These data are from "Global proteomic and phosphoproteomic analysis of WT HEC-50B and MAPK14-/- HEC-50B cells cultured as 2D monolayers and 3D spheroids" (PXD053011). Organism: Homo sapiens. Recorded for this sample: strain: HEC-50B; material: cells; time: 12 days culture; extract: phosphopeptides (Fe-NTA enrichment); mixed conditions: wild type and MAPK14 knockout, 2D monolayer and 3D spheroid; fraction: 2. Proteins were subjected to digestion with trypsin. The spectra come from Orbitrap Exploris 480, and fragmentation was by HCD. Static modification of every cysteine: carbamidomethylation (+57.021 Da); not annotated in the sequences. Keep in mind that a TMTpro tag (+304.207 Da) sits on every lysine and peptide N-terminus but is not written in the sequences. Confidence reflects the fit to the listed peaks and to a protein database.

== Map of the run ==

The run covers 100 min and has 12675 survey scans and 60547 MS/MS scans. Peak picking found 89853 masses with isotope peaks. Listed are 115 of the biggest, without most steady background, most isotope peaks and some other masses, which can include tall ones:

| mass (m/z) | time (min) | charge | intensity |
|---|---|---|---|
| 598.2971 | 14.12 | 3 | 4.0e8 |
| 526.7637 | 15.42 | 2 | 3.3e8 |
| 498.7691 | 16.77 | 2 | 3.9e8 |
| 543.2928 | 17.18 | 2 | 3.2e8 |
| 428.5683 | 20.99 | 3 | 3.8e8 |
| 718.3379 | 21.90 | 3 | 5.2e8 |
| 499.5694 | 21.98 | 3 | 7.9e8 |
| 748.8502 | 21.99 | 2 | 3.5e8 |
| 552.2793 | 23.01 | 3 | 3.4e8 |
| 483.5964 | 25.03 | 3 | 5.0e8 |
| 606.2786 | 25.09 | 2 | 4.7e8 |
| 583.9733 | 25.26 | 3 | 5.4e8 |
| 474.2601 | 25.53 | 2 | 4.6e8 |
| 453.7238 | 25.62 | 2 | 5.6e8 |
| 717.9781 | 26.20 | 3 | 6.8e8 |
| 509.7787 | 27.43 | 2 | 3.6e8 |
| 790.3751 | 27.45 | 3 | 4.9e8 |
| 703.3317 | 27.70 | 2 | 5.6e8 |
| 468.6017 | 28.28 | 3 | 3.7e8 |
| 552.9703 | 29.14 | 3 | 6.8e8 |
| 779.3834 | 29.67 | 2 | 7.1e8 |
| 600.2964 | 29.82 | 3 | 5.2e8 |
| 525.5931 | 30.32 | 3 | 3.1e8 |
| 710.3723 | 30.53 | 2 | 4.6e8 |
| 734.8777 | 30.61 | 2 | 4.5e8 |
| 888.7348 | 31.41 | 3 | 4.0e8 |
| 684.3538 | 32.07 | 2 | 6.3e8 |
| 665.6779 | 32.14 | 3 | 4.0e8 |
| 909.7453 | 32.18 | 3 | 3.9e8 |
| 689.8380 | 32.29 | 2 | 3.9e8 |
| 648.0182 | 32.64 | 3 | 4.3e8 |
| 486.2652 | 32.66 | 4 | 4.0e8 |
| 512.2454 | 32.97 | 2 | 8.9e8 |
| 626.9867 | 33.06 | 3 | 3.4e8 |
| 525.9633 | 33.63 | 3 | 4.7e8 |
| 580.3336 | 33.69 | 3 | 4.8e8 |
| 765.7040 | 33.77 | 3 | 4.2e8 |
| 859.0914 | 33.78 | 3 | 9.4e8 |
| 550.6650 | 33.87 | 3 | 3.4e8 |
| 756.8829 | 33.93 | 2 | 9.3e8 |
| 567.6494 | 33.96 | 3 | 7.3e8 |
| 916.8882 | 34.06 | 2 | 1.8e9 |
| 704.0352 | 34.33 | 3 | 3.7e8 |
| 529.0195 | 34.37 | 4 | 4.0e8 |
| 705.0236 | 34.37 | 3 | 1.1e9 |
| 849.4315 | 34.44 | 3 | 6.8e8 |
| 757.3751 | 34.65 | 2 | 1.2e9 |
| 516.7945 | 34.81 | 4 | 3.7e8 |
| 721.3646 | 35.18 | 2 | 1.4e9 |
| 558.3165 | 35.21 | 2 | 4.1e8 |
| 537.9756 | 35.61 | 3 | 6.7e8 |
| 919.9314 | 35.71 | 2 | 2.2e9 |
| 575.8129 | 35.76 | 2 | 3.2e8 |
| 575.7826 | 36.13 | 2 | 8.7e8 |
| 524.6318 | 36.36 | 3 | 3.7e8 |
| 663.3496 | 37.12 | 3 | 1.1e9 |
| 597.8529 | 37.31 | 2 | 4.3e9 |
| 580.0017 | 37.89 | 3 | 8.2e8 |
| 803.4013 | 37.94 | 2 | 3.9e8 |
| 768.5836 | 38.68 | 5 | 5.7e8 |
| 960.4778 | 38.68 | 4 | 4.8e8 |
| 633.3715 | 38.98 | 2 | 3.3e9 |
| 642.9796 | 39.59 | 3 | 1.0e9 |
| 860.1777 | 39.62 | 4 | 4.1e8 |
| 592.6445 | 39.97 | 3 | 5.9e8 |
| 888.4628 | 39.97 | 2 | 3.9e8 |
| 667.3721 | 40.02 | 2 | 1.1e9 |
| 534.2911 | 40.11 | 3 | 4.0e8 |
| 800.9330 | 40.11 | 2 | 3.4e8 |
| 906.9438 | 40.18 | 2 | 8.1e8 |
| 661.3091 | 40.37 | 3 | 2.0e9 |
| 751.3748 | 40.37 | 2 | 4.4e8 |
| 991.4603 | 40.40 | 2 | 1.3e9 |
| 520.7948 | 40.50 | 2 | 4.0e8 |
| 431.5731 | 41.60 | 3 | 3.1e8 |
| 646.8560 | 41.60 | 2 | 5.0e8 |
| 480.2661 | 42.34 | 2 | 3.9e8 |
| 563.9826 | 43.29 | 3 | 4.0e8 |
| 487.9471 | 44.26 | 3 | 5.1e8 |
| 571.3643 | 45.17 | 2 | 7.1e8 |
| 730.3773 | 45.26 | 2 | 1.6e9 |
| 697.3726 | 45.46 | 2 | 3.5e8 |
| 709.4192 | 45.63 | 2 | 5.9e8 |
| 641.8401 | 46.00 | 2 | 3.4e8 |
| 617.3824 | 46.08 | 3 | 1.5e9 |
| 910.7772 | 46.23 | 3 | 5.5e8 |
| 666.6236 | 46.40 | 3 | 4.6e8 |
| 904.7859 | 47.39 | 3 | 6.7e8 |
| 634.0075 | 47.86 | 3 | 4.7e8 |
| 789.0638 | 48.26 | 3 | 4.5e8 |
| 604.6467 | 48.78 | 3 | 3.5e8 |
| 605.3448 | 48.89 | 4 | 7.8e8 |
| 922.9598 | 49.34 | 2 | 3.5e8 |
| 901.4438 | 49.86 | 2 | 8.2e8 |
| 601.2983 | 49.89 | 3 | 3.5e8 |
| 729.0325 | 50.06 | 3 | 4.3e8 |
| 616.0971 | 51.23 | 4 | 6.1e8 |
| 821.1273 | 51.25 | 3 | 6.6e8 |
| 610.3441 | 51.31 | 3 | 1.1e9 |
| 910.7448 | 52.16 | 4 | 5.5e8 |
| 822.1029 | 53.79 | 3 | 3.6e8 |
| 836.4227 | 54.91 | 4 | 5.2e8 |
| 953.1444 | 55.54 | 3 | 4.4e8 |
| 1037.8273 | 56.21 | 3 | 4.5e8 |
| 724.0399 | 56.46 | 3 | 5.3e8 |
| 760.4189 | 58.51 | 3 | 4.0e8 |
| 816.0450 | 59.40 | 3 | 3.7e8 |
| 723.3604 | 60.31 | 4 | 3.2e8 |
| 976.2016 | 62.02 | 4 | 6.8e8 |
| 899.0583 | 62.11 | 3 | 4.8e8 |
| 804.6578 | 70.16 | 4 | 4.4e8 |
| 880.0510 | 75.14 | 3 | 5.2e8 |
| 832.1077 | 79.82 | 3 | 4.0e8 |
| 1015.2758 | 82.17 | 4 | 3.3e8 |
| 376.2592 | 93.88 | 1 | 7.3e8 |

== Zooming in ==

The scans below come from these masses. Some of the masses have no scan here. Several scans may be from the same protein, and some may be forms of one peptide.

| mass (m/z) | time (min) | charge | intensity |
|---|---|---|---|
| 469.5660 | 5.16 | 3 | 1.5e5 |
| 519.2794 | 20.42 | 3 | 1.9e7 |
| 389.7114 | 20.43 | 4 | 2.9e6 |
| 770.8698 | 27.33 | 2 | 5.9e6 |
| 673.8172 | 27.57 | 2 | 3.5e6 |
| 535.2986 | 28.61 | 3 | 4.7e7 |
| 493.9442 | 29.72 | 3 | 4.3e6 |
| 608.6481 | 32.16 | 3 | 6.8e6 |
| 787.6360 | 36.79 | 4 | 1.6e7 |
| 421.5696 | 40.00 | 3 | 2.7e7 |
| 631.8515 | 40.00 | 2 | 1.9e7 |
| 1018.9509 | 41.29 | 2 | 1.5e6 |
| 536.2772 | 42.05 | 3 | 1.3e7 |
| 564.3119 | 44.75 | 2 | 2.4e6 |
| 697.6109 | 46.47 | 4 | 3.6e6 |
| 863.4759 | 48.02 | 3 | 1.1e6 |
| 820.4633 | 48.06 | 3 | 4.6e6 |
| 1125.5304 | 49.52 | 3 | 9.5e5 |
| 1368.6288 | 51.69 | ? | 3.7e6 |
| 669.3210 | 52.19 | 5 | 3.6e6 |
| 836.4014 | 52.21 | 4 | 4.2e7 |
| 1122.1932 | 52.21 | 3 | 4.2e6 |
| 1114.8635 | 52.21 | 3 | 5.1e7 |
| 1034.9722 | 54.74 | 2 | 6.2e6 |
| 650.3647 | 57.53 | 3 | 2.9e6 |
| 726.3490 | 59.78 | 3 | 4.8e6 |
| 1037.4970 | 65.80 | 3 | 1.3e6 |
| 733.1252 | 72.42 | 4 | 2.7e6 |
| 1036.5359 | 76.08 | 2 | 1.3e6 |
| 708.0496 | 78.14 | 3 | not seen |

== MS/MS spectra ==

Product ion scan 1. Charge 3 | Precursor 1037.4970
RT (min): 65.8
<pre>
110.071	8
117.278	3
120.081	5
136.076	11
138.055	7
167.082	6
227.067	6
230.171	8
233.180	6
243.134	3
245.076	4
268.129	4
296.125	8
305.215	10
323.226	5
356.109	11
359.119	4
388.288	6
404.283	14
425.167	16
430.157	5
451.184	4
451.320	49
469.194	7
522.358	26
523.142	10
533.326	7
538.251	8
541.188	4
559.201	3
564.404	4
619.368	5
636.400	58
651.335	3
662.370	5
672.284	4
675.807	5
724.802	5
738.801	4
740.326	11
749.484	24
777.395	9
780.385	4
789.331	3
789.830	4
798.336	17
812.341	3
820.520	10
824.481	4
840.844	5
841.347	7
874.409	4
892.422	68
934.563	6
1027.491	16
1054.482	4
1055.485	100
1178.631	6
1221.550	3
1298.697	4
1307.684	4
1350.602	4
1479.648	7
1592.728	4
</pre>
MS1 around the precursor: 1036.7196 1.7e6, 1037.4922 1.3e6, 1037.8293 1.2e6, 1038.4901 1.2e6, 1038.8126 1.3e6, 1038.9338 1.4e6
Labelled peaks: 1055.485 = b6, 892.422 = b5, 636.400 = y3, 451.320 = y1, 522.358 = y2, 749.484 = y4, 1027.491 = a6, 404.283 = b1, 136.076 = imm. Y, 305.215 = cleaved tag, 820.520 = y5, 523.142 = internal PS[+79.9663]EE, 777.395 = b4, 533.326 = b2, 1479.648 = b10-98, 227.067 = internal ED-18, 1178.631 = y8, 934.563 = y6, 662.370 = b3, 430.157 = internal DENA, 619.368 = y3-17, 245.076 = internal ED, 359.119 = internal DEN, 1592.728 = b11-98, 1350.602 = b9-98, 1307.684 = y9, 874.409 = b5-18, 1221.550 = b8-98, 243.134 = internal EL
Leading candidate: VEEDDYPS[+79.9663]EELLEDENAINAK
Assignment confidence: very likely
Other contenders: none

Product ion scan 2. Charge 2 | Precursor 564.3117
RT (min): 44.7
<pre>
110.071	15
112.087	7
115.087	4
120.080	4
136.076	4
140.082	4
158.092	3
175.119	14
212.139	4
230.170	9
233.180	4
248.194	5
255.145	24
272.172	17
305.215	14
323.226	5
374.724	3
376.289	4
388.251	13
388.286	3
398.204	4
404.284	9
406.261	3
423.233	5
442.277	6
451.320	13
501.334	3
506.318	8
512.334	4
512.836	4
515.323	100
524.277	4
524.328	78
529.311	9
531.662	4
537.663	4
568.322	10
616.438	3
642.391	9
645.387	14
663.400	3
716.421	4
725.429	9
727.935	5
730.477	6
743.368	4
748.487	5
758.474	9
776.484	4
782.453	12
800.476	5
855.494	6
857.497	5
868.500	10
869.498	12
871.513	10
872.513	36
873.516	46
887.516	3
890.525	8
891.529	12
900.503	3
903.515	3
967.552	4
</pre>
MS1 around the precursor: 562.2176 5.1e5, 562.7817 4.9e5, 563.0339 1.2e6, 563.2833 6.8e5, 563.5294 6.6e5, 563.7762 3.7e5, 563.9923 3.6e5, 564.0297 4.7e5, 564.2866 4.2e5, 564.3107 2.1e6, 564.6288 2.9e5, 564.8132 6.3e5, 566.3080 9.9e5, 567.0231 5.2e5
Labelled peaks: 515.323 = p-98(2+), 255.145 = y2-17, 272.172 = y2, 175.119 = y1, 645.387 = b4-98, 305.215 = cleaved tag, 529.311 = y5, 758.474 = b5-98, 642.391 = y6, 112.087 = imm. R-17, 442.277 = y4, 743.368 = b4, 501.334 = b2-98, 158.092 = y1-17
Leading candidate: T[+79.9663]ISGIPR
Assignment confidence: near certain
Other contenders: none

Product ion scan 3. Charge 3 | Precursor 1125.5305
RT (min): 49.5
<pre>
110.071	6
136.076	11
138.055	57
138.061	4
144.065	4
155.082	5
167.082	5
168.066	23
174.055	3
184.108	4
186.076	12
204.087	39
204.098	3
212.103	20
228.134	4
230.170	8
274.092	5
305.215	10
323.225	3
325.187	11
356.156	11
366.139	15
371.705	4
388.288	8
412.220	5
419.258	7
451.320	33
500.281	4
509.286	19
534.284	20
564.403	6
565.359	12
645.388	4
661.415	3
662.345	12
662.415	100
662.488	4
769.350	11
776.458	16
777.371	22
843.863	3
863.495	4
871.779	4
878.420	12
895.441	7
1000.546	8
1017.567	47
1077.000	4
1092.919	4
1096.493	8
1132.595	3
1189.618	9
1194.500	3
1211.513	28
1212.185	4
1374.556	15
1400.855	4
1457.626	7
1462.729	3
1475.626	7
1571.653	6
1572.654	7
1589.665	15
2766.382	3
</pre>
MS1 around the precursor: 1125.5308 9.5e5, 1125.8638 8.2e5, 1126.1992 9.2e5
Labelled peaks: 662.415 = y3, 1017.567 = y7, 451.320 = y1, 1211.513 = b7, 777.371 = b4, 212.103 = internal NP, 534.284 = b2, 509.286 = y7(2+), 776.458 = y4, 1589.665 = b10, 662.345 = b3, 878.420 = b5, 565.359 = y2, 356.156 = internal PGSN, 136.076 = imm. Y, 325.187 = internal PNL, 305.215 = cleaved tag, 1189.618 = y9, 1000.546 = y7-17, 1096.493 = b6, 1475.626 = b9, 1457.626 = b9-18, 1572.654 = b10-17, 419.258 = b1, 1571.653 = b10-18, 155.082 = internal PG, 412.220 = internal PNLS, 863.495 = y5, 184.108 = internal NP-28, 228.134 = internal NL, 645.388 = y3-17, 500.281 = y7-18(2+), 1194.500 = b7-17, 1132.595 = y8
Leading candidate: NDQDTW[+31.9898]DYTNPNLSGQGDPGSNPNK
Assignment confidence: very likely
Other contenders: none

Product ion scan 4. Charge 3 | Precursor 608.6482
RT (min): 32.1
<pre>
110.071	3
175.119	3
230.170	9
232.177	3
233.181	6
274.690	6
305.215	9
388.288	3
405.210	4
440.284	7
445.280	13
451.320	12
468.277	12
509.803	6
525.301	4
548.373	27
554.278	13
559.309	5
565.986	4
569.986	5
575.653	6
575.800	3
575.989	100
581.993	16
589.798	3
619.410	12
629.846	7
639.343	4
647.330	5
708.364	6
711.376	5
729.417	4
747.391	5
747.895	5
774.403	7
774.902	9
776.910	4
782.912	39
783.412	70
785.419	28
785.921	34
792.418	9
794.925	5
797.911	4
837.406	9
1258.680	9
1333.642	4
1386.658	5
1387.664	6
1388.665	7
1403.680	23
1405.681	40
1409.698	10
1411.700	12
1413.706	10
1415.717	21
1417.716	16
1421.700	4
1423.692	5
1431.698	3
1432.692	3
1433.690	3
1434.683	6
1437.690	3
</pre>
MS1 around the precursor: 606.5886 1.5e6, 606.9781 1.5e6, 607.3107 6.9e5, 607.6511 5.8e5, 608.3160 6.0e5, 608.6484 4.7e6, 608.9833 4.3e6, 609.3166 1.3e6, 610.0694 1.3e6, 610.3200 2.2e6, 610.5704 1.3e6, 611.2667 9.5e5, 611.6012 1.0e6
Labelled peaks: 575.989 = p-98(3+), 548.373 = y2, 554.278 = b9-98(2+), 445.280 = y6(2+), 451.320 = y1, 468.277 = b1, 619.410 = y3, 1258.680 = y11-98, 837.406 = b6-98, 305.215 = cleaved tag, 440.284 = a1, 629.846 = y11-98(2+), 708.364 = b5-98, 509.803 = y7(2+), 274.690 = y2(2+), 639.343 = b4, 525.301 = b2, 589.798 = b10-98(2+)
Leading candidate: YGGGS[+79.9663]EGGRAPK
Assignment confidence: near certain
Other contenders: none

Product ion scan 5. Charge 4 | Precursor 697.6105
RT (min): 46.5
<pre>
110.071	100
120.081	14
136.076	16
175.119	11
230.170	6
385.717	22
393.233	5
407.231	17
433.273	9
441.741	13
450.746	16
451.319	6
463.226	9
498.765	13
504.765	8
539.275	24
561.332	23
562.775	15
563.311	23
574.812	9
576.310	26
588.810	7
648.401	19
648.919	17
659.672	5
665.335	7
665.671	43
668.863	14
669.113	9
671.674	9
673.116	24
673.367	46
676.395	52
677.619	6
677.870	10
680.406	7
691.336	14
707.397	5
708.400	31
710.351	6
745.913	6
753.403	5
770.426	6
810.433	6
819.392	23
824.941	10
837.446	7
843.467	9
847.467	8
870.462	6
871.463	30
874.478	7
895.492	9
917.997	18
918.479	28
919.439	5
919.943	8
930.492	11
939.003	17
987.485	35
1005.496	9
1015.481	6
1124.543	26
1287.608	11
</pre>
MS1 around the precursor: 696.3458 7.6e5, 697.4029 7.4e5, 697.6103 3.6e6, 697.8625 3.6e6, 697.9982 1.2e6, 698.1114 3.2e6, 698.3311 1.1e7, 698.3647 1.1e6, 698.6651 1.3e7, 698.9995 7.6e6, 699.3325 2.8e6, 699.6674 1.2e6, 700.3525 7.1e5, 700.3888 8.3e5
Labelled peaks: 110.071 = imm. H, 676.395 = b5, 673.367 = y6, 673.116 = p-98(4+), 563.311 = b4, 385.717 = y7(2+), 648.401 = a5, 939.003 = y18-98(2+), 407.231 = b6(2+), 450.746 = b7(2+), 441.741 = b7-18(2+), 498.765 = y9(2+), 175.119 = y1, 895.492 = y17-98(2+), 847.467 = b15-98(2+), 745.913 = y14-98(2+), 810.433 = y15-98(2+), 770.426 = y7, 753.403 = y7-17
Leading candidate: SGGGLHSVAEGVRLS[+79.9663]PEPGREGVR
Assignment confidence: very likely
Other contenders: none

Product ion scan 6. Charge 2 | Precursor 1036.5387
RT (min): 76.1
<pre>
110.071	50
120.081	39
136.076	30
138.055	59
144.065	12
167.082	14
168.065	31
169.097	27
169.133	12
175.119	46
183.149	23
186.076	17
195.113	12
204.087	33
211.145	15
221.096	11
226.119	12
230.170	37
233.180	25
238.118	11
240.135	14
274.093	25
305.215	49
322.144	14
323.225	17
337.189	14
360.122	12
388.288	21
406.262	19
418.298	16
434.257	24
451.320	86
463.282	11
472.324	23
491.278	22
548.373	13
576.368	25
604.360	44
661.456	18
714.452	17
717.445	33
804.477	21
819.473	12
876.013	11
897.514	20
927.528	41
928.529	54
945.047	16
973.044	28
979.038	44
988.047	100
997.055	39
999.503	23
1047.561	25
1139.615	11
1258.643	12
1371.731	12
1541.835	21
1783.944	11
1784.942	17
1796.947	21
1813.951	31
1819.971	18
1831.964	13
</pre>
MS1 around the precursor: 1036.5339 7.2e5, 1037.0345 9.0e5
Labelled peaks: 305.215 = cleaved tag, 175.119 = y1, 604.360 = b3, 927.528 = y9-98, 717.445 = b4, 576.368 = a3, 1047.561 = b7, 434.257 = b1, 472.324 = y4, 491.278 = b2, 804.477 = b5, 406.262 = a1, 714.452 = y6, 463.282 = a2
Leading candidate: EGLISQDGSS[+79.9663]LEALLR
Assignment confidence: toss-up
Other contenders: EGLISQDGS[+79.9663]SLEALLR, toss-up

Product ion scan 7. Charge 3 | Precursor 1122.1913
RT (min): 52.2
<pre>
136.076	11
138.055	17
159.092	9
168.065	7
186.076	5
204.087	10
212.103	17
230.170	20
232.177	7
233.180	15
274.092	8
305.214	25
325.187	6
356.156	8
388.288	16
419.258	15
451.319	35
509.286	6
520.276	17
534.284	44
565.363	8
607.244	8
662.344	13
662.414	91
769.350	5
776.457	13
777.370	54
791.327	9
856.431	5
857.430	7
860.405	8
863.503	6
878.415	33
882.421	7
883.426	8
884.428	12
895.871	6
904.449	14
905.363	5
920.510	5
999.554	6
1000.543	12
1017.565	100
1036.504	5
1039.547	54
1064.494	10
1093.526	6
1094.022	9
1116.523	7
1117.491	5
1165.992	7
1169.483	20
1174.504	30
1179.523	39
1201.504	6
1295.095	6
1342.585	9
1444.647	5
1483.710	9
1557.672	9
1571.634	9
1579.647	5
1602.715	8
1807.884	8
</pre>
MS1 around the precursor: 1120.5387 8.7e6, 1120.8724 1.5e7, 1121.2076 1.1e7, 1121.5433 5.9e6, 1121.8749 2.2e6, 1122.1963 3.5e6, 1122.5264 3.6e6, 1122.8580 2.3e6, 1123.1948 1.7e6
Against scan 3, the neutral mass is about 10.02 Da lighter. Recurring here: that scan's b4, b5, y1, y2, y3, y4, y7 and y7(2+).
Labelled peaks: 1017.565 = y7, 662.414 = y3, 777.370 = b4, 534.284 = b2, 1179.523 = b7, 451.319 = y1, 878.415 = b5, 305.214 = cleaved tag, 212.103 = internal NP, 419.258 = b1, 904.449 = y15(2+), 662.344 = b3, 776.457 = y4, 1000.543 = y7-17, 136.076 = imm. Y, 1064.494 = b6, 1483.710 = y12, 159.092 = imm. W, 1557.672 = b10, 1094.022 = y18(2+)+i, 1342.585 = b8, 1807.884 = y15, 860.405 = b5-18, 565.363 = y2, 356.156 = internal PGSN, 1116.523 = p-17(3+), 509.286 = y7(2+), 1093.526 = y18(2+), 325.187 = internal PNL, 999.554 = y7-18, 920.510 = y6, 1036.504 = a6
Leading candidate: NDQDTWDYTNPNLSGQGDPGSNPNK, carrying a sodium ion in place of a proton (+21.982 Da) at an undetermined site
Assignment confidence: very likely
Other contenders: none

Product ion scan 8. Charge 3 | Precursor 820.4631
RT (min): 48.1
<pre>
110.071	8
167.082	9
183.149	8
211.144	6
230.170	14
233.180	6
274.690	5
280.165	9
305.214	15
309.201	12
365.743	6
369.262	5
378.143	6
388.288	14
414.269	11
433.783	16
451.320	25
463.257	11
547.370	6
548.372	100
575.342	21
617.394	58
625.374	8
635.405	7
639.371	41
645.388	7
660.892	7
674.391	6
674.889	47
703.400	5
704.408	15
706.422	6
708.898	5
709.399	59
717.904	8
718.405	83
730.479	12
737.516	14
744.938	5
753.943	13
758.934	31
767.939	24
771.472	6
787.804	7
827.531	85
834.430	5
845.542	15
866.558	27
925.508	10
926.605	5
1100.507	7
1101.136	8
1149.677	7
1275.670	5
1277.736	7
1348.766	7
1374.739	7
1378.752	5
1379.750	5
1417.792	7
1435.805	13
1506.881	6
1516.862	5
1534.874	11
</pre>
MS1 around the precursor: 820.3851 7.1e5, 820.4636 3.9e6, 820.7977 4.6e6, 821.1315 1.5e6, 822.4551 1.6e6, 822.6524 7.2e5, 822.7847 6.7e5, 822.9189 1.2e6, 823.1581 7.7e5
Labelled peaks: 548.372 = y2, 827.531 = y5-98, 718.405 = b8(2+), 709.399 = b8-18(2+), 617.394 = y3-98, 674.889 = b7(2+), 639.371 = b6(2+), 758.934 = b9-18(2+), 866.558 = b2, 451.320 = y1, 767.939 = b9(2+), 575.342 = b5(2+), 433.783 = b2(2+), 305.214 = cleaved tag, 737.516 = b1, 1435.805 = b8, 309.201 = y3-98(2+), 730.479 = y4-98, 414.269 = y5-98(2+), 1534.874 = b9, 463.257 = y5(2+), 925.508 = y5, 183.149 = internal PL-28, 1417.792 = b8-18, 1149.677 = b5, 787.804 = p-98(3+), 1348.766 = b7, 1277.736 = b6, 211.144 = internal PL, 1506.881 = a9, 378.143 = internal PLS[+79.9663], 365.743 = y4-98(2+), 1516.862 = b9-18, 274.690 = y2(2+), 369.262 = b1(2+), 926.605 = y6-98
Leading candidate: KEPGEQASVPLS[+79.9663]PK
Assignment confidence: near certain
Other contenders: none

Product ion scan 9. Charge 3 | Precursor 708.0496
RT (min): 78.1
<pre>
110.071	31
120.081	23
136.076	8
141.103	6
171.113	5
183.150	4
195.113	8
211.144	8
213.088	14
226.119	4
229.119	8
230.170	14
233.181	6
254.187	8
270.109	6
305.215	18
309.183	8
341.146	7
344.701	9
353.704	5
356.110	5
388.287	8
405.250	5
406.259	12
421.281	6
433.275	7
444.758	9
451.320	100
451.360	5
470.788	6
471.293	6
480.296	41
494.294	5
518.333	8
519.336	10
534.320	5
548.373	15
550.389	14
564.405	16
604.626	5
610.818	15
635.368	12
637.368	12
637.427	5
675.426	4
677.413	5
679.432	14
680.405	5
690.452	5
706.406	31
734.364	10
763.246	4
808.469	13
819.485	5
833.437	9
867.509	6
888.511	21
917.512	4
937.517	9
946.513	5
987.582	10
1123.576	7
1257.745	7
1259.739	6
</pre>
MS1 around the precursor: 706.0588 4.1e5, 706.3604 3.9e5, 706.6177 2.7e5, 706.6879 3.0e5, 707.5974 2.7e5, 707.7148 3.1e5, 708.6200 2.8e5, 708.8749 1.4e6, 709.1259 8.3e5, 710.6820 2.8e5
Labelled peaks: 451.320 = y1, 706.406 = b4, 888.511 = b6-98, 305.215 = cleaved tag, 564.405 = y2, 679.432 = y3, 808.469 = y4, 635.368 = b3, 406.259 = b1, 987.582 = b7-98, 937.517 = y5, 819.485 = b5, 534.320 = b2
Leading candidate: TQTAIS[+79.9663]VVEEDLK selected as M+1
Assignment confidence: near certain
Other contenders: none

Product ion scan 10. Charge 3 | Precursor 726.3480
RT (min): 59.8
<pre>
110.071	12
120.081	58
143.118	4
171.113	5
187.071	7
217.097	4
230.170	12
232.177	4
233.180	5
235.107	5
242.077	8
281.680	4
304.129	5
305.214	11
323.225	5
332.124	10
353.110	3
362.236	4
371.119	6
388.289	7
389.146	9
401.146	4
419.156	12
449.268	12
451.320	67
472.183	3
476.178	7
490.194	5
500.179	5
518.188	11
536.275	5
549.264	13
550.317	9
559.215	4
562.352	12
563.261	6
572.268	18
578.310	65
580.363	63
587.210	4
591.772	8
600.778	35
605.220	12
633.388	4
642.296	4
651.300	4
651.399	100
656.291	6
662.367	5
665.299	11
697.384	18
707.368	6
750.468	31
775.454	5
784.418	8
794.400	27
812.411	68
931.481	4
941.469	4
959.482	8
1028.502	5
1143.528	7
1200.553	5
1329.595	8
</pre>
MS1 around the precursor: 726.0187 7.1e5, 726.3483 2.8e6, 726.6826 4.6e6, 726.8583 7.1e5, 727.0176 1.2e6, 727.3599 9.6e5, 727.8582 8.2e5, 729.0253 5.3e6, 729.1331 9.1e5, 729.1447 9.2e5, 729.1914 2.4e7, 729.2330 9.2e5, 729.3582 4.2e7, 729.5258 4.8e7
Labelled peaks: 651.399 = y3, 812.411 = b5, 451.320 = y1, 578.310 = b3, 580.363 = y2, 120.081 = imm. F, 600.778 = y8-18(2+), 750.468 = y4, 794.400 = b5-18, 449.268 = b2, 562.352 = y2-18, 305.214 = cleaved tag, 550.317 = a3, 959.482 = b6, 784.418 = a5, 1329.595 = b10-98, 187.071 = internal GE, 1143.528 = b8-98, 707.368 = b4-18, 1028.502 = b7-98, 171.113 = internal VA, 235.107 = internal FS, 1200.553 = b9-98, 143.118 = internal VA-28, 931.481 = a6, 362.236 = b1, 281.680 = y2-18(2+), 633.388 = y3-18, 941.469 = b6-18, 217.097 = internal FS-18
Leading candidate: GSEFSFS[+79.9663]DGEVAEK
Assignment confidence: near certain
Other contenders: none

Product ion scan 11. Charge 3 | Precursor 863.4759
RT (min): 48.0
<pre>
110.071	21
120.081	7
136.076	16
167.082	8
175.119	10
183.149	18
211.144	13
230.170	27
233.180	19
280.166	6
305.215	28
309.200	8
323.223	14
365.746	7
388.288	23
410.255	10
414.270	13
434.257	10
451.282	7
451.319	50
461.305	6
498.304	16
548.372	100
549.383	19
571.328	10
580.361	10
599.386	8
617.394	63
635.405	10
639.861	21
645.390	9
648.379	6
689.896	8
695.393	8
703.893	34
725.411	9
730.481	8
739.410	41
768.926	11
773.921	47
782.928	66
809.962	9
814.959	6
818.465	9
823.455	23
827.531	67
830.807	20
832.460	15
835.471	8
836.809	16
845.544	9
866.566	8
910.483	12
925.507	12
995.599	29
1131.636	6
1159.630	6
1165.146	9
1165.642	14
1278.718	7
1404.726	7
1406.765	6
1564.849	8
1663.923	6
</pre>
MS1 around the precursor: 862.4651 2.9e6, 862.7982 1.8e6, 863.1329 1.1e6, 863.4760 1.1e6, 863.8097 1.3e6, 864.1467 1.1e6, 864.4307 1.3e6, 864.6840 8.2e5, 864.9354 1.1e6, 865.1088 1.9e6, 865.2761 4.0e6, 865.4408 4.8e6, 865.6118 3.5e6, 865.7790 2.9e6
Against scan 8, this peptide measures about 129.04 Da heavier. Shared peaks include scan 8's y1, y2 and y5. Shifted by that mass, divided by the ion's charge: that scan's b1 to 866.566 (b2 here), b2 to 995.599 (b3 here), b2(2+) to 498.304 (b3(2+) here), b5 to 1278.718 (b6 here), b5(2+) to 639.861 (b6(2+) here).
Labelled peaks: 548.372 = y2, 827.531 = y5-98, 782.928 = b9(2+), 617.394 = y3-98, 451.319 = y1, 773.921 = b9-18(2+), 739.410 = b8(2+), 703.893 = b7(2+), 995.599 = b3, 305.215 = cleaved tag, 823.455 = b10-18(2+), 639.861 = b6(2+), 183.149 = internal PL-28, 498.304 = b3(2+), 832.460 = b10(2+), 414.270 = y5-98(2+), 211.144 = internal PL, 925.507 = y5, 434.257 = b1, 1564.849 = b9, 730.481 = y4-98, 309.200 = y3-98(2+), 866.566 = b2, 365.746 = y4-98(2+), 1278.718 = b6, 1406.765 = b7, 1663.923 = b10
Leading candidate: EKEPGEQASVPLS[+79.9663]PK
Assignment confidence: near certain
Other contenders: none

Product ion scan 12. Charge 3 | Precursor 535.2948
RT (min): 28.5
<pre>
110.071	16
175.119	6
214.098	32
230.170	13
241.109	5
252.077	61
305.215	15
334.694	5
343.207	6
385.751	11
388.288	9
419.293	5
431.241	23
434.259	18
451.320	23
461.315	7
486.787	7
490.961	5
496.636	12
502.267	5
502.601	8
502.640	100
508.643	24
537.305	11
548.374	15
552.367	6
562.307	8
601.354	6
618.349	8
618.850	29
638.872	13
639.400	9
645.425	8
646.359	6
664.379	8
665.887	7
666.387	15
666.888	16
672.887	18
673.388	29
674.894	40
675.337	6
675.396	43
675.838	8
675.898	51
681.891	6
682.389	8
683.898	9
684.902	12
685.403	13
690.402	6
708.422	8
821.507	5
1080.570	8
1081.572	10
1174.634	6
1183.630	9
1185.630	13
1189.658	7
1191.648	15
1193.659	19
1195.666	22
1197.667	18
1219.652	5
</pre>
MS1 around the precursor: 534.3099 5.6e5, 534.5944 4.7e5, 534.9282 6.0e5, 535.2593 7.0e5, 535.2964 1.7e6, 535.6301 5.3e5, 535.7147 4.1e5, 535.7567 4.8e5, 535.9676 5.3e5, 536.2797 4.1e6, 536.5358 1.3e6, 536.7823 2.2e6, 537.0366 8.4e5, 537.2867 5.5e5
Labelled peaks: 502.640 = p-98(3+), 451.320 = y1, 434.259 = b5-98(2+), 110.071 = imm. H, 305.215 = cleaved tag, 685.403 = b3, 639.400 = y3, 708.422 = y4-98, 461.315 = b1, 552.367 = y2, 343.207 = b3(2+), 334.694 = b3-17(2+), 821.507 = y5-98
Leading candidate: RHSLS[+79.9663]STK
Assignment confidence: very likely
Other contenders: none

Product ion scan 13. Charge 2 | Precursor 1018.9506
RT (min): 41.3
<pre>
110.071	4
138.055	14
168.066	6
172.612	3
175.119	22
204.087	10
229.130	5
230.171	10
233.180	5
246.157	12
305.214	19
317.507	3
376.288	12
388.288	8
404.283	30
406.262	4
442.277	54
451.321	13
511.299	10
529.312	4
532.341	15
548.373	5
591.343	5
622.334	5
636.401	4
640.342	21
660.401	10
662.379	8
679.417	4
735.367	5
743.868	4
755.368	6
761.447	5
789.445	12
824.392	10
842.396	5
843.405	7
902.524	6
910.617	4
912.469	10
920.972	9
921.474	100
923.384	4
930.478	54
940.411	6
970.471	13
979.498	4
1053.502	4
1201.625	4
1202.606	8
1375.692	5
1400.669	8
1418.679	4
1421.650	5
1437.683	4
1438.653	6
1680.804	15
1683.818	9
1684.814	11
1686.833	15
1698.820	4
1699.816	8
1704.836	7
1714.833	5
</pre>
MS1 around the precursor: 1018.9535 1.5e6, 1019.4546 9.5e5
Labelled peaks: 442.277 = y4, 404.283 = b1, 175.119 = y1, 640.342 = y6-98, 305.214 = cleaved tag, 532.341 = b2, 376.288 = a1, 789.445 = b4, 246.157 = y2, 511.299 = y5-98, 660.401 = b3, 755.368 = y7-98, 902.524 = b5, 761.447 = a4, 229.130 = y2-17
Leading candidate: VQQEIDS[+79.9663]DES[+79.9663]PVAR
Assignment confidence: near certain
Other contenders: none

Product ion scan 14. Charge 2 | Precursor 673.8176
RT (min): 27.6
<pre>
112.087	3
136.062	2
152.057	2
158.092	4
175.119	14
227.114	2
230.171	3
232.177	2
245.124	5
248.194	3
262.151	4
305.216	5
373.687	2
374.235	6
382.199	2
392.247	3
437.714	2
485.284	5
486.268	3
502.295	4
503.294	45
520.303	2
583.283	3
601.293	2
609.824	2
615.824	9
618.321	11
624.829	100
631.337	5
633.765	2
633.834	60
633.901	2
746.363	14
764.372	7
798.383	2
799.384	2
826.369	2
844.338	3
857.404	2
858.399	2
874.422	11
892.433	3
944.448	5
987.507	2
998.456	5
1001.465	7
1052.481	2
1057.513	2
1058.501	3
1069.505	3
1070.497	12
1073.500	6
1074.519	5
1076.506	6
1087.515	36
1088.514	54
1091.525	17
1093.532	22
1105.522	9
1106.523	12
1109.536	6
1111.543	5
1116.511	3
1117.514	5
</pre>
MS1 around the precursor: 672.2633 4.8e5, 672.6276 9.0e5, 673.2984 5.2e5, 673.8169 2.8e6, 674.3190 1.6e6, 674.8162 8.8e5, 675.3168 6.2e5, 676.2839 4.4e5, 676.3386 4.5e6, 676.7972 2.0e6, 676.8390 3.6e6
Labelled peaks: 624.829 = p-98(2+), 503.294 = y4, 175.119 = y1, 746.363 = b4-98, 874.422 = b5-98, 618.321 = y5, 245.124 = y2-17, 485.284 = y4-18, 631.337 = b3-98, 305.216 = cleaved tag, 158.092 = y1-17, 502.295 = b2-98, 262.151 = y2, 486.268 = y4-17, 112.087 = imm. R-17, 844.338 = b4, 858.399 = y7-17, 857.404 = y7-18, 601.293 = y5-17, 987.507 = b6-98
Leading candidate: S[+79.9663]QEDQLSR
Assignment confidence: near certain
Other contenders: none

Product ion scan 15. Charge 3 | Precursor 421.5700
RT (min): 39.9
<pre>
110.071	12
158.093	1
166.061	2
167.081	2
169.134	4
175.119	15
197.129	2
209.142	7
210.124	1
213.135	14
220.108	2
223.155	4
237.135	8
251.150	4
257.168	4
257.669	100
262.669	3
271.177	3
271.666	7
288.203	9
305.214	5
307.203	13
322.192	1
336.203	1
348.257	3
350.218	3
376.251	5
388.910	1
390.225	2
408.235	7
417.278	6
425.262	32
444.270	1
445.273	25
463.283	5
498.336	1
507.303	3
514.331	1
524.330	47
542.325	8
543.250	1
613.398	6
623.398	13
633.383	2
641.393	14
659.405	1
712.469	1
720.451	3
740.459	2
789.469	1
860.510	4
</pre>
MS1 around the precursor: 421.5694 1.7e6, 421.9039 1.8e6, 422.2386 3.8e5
Labelled peaks: 524.330 = y4, 425.262 = y3, 445.273 = b2-98, 175.119 = y1, 213.135 = y3(2+), 641.393 = b4-98, 623.398 = y5, 110.071 = imm. H, 288.203 = y2, 237.135 = internal VH, 542.325 = b3-98, 408.235 = y3-17, 376.251 = b1, 305.214 = cleaved tag, 169.134 = internal PV-28, 223.155 = internal HI-28, 251.150 = internal HI, 262.669 = y4(2+), 507.303 = y4-17, 348.257 = a1, 271.177 = y2-17, 720.451 = y6, 350.218 = internal VHI, 740.459 = b5-98, 197.129 = internal PV, 336.203 = internal VVH, 789.469 = y7-98, 158.093 = y1-17, 543.250 = b2, 388.910 = p-98(3+)
Leading candidate: AS[+79.9663]PVVHIR
Assignment confidence: near certain
Other contenders: none

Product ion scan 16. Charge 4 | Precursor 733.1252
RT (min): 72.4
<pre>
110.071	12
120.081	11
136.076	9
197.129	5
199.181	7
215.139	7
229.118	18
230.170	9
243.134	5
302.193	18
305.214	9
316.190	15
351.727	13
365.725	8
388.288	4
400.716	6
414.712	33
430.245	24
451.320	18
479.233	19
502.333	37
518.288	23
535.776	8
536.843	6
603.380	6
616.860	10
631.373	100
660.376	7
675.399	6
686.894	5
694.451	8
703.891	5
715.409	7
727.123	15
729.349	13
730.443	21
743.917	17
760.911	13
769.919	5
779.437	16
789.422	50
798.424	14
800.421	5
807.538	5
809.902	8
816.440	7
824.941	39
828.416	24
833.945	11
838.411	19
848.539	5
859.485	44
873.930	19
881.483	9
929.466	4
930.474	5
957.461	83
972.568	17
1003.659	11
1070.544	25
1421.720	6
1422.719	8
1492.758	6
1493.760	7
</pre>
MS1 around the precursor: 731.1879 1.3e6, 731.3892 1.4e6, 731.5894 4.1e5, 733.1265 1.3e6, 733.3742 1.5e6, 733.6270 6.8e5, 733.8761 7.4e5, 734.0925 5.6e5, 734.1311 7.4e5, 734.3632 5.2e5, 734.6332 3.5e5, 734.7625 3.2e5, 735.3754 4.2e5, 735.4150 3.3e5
Labelled peaks: 631.373 = b4-98, 957.461 = b6, 789.422 = y13-98(2+), 859.485 = b6-98, 824.941 = y14-98(2+), 502.333 = y6(2+), 1070.544 = b7, 828.416 = b5, 518.288 = b3-98, 730.443 = b5-98, 838.411 = y13(2+), 873.930 = y14(2+), 229.118 = internal VE, 451.320 = y1, 972.568 = b7-98, 729.349 = b4, 760.911 = y12-98(2+), 1003.659 = y6, 616.860 = y8-98(2+), 881.483 = y15-98(2+), 305.214 = cleaved tag, 809.902 = y12(2+), 694.451 = y3, 215.139 = internal EL-28, 660.376 = y9-98(2+), 536.843 = y7-98(2+), 703.891 = y10-98(2+), 807.538 = y4, 930.474 = y15(2+), 197.129 = internal PV, 800.421 = a5, 243.134 = internal EL, 929.466 = a6
Leading candidate: SGS[+79.9663]IVELIAGGGSSCS[+79.9663]PVLSRK
Assignment confidence: toss-up
Other contenders: S[+79.9663]GSIVELIAGGGSSCS[+79.9663]PVLSRK, toss-up

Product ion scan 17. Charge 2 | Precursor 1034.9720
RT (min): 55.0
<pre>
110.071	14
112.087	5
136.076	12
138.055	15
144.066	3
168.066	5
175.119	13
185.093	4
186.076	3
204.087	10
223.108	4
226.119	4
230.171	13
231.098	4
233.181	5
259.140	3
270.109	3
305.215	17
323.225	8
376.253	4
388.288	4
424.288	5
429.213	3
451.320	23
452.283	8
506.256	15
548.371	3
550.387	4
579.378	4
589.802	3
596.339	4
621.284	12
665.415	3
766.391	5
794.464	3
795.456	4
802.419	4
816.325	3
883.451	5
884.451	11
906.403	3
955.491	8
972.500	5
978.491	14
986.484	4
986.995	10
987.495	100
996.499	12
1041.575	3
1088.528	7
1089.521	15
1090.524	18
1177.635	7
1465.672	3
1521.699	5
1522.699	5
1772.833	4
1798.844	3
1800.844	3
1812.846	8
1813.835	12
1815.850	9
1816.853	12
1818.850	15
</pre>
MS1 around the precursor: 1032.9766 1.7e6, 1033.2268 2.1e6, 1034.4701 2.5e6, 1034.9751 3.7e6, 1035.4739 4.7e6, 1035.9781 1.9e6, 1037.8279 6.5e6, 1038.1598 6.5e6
Labelled peaks: 305.215 = cleaved tag, 506.256 = y4, 175.119 = y1, 621.284 = y5, 452.283 = b1, 1088.528 = y10-98, 883.451 = b6, 424.288 = a1, 112.087 = imm. R-17, 596.339 = b3, 259.140 = y2-17
Leading candidate: FGSTADALVS[+79.9663]DDETTR
Assignment confidence: very likely
Other contenders: none

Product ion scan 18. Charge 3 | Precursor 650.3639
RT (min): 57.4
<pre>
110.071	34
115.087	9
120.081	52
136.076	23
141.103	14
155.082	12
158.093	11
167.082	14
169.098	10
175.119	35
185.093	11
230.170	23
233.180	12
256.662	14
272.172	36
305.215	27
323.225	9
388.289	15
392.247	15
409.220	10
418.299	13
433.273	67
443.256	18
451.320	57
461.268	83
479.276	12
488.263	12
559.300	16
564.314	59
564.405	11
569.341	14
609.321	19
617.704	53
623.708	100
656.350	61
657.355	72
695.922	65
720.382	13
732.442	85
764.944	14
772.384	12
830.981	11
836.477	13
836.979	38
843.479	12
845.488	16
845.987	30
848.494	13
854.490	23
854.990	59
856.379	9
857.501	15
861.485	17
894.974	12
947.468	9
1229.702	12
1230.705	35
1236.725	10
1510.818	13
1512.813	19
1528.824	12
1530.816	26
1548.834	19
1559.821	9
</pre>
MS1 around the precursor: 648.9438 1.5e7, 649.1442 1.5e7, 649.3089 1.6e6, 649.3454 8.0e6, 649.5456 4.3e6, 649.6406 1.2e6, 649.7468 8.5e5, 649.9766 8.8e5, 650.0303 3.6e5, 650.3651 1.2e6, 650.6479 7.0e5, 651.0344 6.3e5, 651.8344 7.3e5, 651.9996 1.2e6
Labelled peaks: 732.442 = y6, 461.268 = b2-98, 695.922 = y9(2+), 617.704 = p-98(3+), 120.081 = imm. F, 175.119 = y1, 305.215 = cleaved tag, 609.321 = b5(2+), 861.485 = y7, 392.247 = b1, 843.479 = y7-18, 158.093 = y1-17, 409.220 = y3
Leading candidate: SS[+79.9663]PKEPLLFSR
Assignment confidence: near certain
Other contenders: none

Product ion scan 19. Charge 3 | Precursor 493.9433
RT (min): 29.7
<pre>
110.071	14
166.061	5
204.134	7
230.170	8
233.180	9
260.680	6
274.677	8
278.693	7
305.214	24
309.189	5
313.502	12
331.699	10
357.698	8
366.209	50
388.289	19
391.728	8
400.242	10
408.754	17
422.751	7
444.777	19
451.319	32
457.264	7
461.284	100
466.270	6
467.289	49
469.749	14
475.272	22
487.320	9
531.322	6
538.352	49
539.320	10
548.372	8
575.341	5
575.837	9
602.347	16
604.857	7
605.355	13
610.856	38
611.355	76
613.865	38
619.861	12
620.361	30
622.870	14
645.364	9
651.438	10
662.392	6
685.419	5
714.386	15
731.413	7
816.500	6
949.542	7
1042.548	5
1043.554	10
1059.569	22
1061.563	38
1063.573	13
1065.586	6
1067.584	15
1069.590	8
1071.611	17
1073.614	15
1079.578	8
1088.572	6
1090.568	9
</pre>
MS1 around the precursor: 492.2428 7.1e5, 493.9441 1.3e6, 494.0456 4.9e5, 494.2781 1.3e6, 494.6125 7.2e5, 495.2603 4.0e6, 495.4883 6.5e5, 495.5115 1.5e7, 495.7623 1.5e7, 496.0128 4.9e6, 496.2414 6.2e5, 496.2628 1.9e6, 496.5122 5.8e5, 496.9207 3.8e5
Labelled peaks: 461.284 = p-98(3+), 366.209 = b4-98(2+), 538.352 = y2, 451.319 = y1, 305.214 = cleaved tag, 651.438 = y3, 331.699 = b3(2+), 645.364 = b3-17, 274.677 = b2(2+), 731.413 = b4-98, 422.751 = b5-98(2+), 466.270 = b6-98(2+), 531.322 = b2-17, 662.392 = b3
Leading candidate: RSNS[+79.9663]ISK
Assignment confidence: likely
Other contenders: none

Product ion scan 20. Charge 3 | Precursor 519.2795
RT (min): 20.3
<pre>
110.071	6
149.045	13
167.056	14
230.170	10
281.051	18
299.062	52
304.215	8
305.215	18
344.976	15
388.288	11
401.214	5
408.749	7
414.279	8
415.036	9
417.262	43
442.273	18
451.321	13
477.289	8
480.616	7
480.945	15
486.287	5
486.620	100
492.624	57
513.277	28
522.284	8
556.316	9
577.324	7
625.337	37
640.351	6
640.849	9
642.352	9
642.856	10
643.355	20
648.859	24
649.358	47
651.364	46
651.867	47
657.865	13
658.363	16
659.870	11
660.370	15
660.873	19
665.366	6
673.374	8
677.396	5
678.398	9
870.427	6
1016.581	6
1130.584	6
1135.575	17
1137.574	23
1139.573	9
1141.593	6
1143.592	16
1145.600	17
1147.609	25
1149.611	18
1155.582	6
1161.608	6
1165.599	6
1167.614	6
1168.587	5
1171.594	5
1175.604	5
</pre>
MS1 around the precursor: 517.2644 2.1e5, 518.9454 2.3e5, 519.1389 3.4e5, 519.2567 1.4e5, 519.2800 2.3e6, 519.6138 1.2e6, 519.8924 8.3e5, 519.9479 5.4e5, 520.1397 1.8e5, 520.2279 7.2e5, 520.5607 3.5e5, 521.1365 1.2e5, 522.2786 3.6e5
Labelled peaks: 486.620 = p-98(3+), 417.262 = y4(2+), 625.337 = b3-98, 513.277 = p-18(3+), 442.273 = b1, 305.215 = cleaved tag, 451.321 = y1, 556.316 = b2, 414.279 = a1, 304.215 = y2(2+), 408.749 = y4-17(2+), 110.071 = imm. H, 1016.581 = y6-98
Leading candidate: HNS[+79.9663]PERK
Assignment confidence: near certain
Other contenders: none

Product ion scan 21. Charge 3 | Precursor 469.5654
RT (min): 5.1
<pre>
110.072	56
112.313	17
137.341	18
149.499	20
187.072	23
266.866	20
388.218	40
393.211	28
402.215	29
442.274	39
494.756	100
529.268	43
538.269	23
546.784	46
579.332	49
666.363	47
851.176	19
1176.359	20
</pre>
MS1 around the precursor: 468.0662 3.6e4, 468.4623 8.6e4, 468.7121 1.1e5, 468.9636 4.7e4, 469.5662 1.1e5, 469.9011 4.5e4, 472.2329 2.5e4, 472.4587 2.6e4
Labelled peaks: 494.756 = b6(2+), 110.072 = imm. H, 579.332 = b2, 666.363 = b3, 529.268 = b7-18(2+), 442.274 = b1, 402.215 = b4(2+), 393.211 = b4-18(2+), 538.269 = b7(2+), 187.072 = y2-17
Leading candidate: HHSHANSQAN
Assignment confidence: near certain
Other contenders: none

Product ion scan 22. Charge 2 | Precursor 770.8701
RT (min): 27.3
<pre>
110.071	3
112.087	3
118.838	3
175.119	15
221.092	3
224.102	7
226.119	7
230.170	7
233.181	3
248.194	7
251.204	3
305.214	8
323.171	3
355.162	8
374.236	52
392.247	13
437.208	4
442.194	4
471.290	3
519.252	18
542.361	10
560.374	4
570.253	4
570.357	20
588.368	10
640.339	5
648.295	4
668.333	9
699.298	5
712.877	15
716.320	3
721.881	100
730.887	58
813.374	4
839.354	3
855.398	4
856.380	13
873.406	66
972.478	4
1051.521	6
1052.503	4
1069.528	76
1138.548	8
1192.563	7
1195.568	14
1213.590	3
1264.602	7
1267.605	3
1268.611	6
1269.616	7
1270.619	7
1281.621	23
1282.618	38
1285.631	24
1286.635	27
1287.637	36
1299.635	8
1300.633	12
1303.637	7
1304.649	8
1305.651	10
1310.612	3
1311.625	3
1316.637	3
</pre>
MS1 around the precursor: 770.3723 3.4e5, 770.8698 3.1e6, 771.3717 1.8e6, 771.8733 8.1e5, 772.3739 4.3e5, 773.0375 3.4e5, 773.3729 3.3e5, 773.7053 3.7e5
Labelled peaks: 721.881 = p-98(2+), 1069.528 = y9, 873.406 = y7, 570.357 = b3-98, 519.252 = y4, 175.119 = y1, 856.380 = y7-17, 668.333 = b3, 355.162 = internal PQE, 305.214 = cleaved tag, 226.119 = internal PQ, 1051.521 = y9-18, 699.298 = internal PQESQE, 640.339 = a3, 648.295 = y5, 972.478 = y8, 1052.503 = y9-17, 855.398 = y7-18, 570.253 = internal PQESQ, 442.194 = internal PQES, 437.208 = y7(2+), 112.087 = imm. R-17, 471.290 = b2-98
Leading candidate: S[+79.9663]PVPQESQER
Assignment confidence: near certain
Other contenders: none

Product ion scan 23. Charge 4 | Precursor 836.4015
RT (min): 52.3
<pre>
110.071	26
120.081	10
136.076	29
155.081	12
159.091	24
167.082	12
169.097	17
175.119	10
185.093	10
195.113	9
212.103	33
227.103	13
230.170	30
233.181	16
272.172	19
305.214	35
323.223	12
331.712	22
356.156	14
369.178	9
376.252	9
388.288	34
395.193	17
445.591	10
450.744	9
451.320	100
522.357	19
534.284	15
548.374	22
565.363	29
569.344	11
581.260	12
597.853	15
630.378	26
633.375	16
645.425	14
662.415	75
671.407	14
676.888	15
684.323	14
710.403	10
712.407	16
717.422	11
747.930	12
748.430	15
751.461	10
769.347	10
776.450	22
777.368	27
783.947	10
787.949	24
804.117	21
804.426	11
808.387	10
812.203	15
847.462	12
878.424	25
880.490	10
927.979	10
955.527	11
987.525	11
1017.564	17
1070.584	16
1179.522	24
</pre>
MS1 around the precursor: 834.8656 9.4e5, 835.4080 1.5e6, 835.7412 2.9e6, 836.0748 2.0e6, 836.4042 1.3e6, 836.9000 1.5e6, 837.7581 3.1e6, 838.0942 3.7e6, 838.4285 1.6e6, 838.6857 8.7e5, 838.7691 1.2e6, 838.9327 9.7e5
Against scan 7, the neutral mass is about 21.98 Da lighter. The peaks in common include scan 7's b2, b4, b5, b7, y1, y2, y3 and y7.
Labelled peaks: 451.320 = y1, 662.415 = y3, 305.214 = cleaved tag, 136.076 = imm. Y, 565.363 = y2, 777.368 = b4, 878.424 = b5, 159.091 = imm. W, 1179.522 = b7, 331.712 = y3(2+), 1017.564 = y7, 534.284 = b2, 356.156 = internal PGSN
Leading candidate: NDQDTWDYTNPNLSGQGDPGSNPNK
Assignment confidence: very likely
Other contenders: none

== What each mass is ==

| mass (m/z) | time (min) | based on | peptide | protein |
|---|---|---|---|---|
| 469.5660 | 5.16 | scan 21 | HHSHANSQAN | MIA3 |
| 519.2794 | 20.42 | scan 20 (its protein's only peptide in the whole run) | HNS[+79.9663]PERK | SCLY (rests on one peptide) |
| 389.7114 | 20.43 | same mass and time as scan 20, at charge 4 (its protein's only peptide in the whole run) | HNS[+79.9663]PERK | SCLY (rests on one peptide) |
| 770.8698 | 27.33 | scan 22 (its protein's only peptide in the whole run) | S[+79.9663]PVPQESQER | ZKSCAN8 (rests on one peptide) |
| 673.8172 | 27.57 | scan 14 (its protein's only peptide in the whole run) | S[+79.9663]QEDQLSR | CHMP1A (rests on one peptide) |
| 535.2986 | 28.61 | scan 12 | RHSLS[+79.9663]STK | HTT |
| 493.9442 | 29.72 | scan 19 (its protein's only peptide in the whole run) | RSNS[+79.9663]ISK (uncertain) | LIMK2 (or a close relative), if the peptide is right (rests on one peptide) |
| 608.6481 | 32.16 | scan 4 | YGGGS[+79.9663]EGGRAPK | HNRNPL |
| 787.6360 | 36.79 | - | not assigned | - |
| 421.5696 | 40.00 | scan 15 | AS[+79.9663]PVVHIR | HNRNPL |
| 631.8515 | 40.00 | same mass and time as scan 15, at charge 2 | AS[+79.9663]PVVHIR | HNRNPL |
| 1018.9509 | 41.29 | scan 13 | VQQEIDS[+79.9663]DES[+79.9663]PVAR | NHS |
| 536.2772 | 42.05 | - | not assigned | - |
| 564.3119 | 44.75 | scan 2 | T[+79.9663]ISGIPR | NHS |
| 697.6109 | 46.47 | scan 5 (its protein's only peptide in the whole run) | SGGGLHSVAEGVRLS[+79.9663]PEPGREGVR | ZNHIT6 (rests on one peptide) |
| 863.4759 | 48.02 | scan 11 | EKEPGEQASVPLS[+79.9663]PK | HTT |
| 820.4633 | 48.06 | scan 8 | KEPGEQASVPLS[+79.9663]PK | HTT |
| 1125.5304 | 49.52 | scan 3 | NDQDTW[+31.9898]DYTNPNLSGQGDPGSNPNK | HNRNPL |
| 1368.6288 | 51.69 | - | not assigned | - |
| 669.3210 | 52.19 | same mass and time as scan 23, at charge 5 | NDQDTWDYTNPNLSGQGDPGSNPNK | HNRNPL |
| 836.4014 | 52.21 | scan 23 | NDQDTWDYTNPNLSGQGDPGSNPNK | HNRNPL |
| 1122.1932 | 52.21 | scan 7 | NDQDTWDYTNPNLSGQGDPGSNPNK with a sodium ion in place of a proton (+21.982 Da) (unlocalised) | HNRNPL |
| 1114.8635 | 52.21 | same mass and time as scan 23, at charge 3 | NDQDTWDYTNPNLSGQGDPGSNPNK | HNRNPL |
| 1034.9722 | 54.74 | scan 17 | FGSTADALVS[+79.9663]DDETTR | MIA3 |
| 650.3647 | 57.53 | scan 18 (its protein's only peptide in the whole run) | SS[+79.9663]PKEPLLFSR | LIMK2 (or a close relative) (rests on one peptide) |
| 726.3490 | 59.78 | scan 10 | GSEFSFS[+79.9663]DGEVAEK | RIOK2 |
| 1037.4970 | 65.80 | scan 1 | VEEDDYPS[+79.9663]EELLEDENAINAK | MIA3 |
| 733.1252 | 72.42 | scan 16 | SGS[+79.9663]IVELIAGGGSSCS[+79.9663]PVLSRK (site uncertain) | HTT |
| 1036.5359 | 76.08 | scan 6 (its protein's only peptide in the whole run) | EGLISQDGSS[+79.9663]LEALLR (site uncertain) | DPF2 (rests on one peptide) |
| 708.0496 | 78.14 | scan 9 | TQTAIS[+79.9663]VVEEDLK selected as M+1 | MIA3 |

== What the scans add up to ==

- Scans 1, 9, 17 and 21: 4 peptides of Transport and Golgi organization protein 1 homolog (MIA3, Q5JRA6). These scans cover residues 209-218, 279-294, 720-740 and 1460-1472 of its 1907 residues.
- Scans 2 and 13: 2 peptides of Actin remodeling regulator NHS (NHS, Q6T4R5). These scans cover residues 401-407 and 409-422 of its 1651 residues.
- Scans 3, 4, 7, 15 and 23: 3 peptides of Heterogeneous nuclear ribonucleoprotein L (HNRNPL, P14866). These scans cover residues 48-59, 100-107 and 278-302 of its 589 residues.
- Scans 8, 11, 12 and 16: 4 peptides of Huntingtin (HTT, P42858). These scans cover residues 417-438, 1187-1201 and 1860-1867 of its 3142 residues.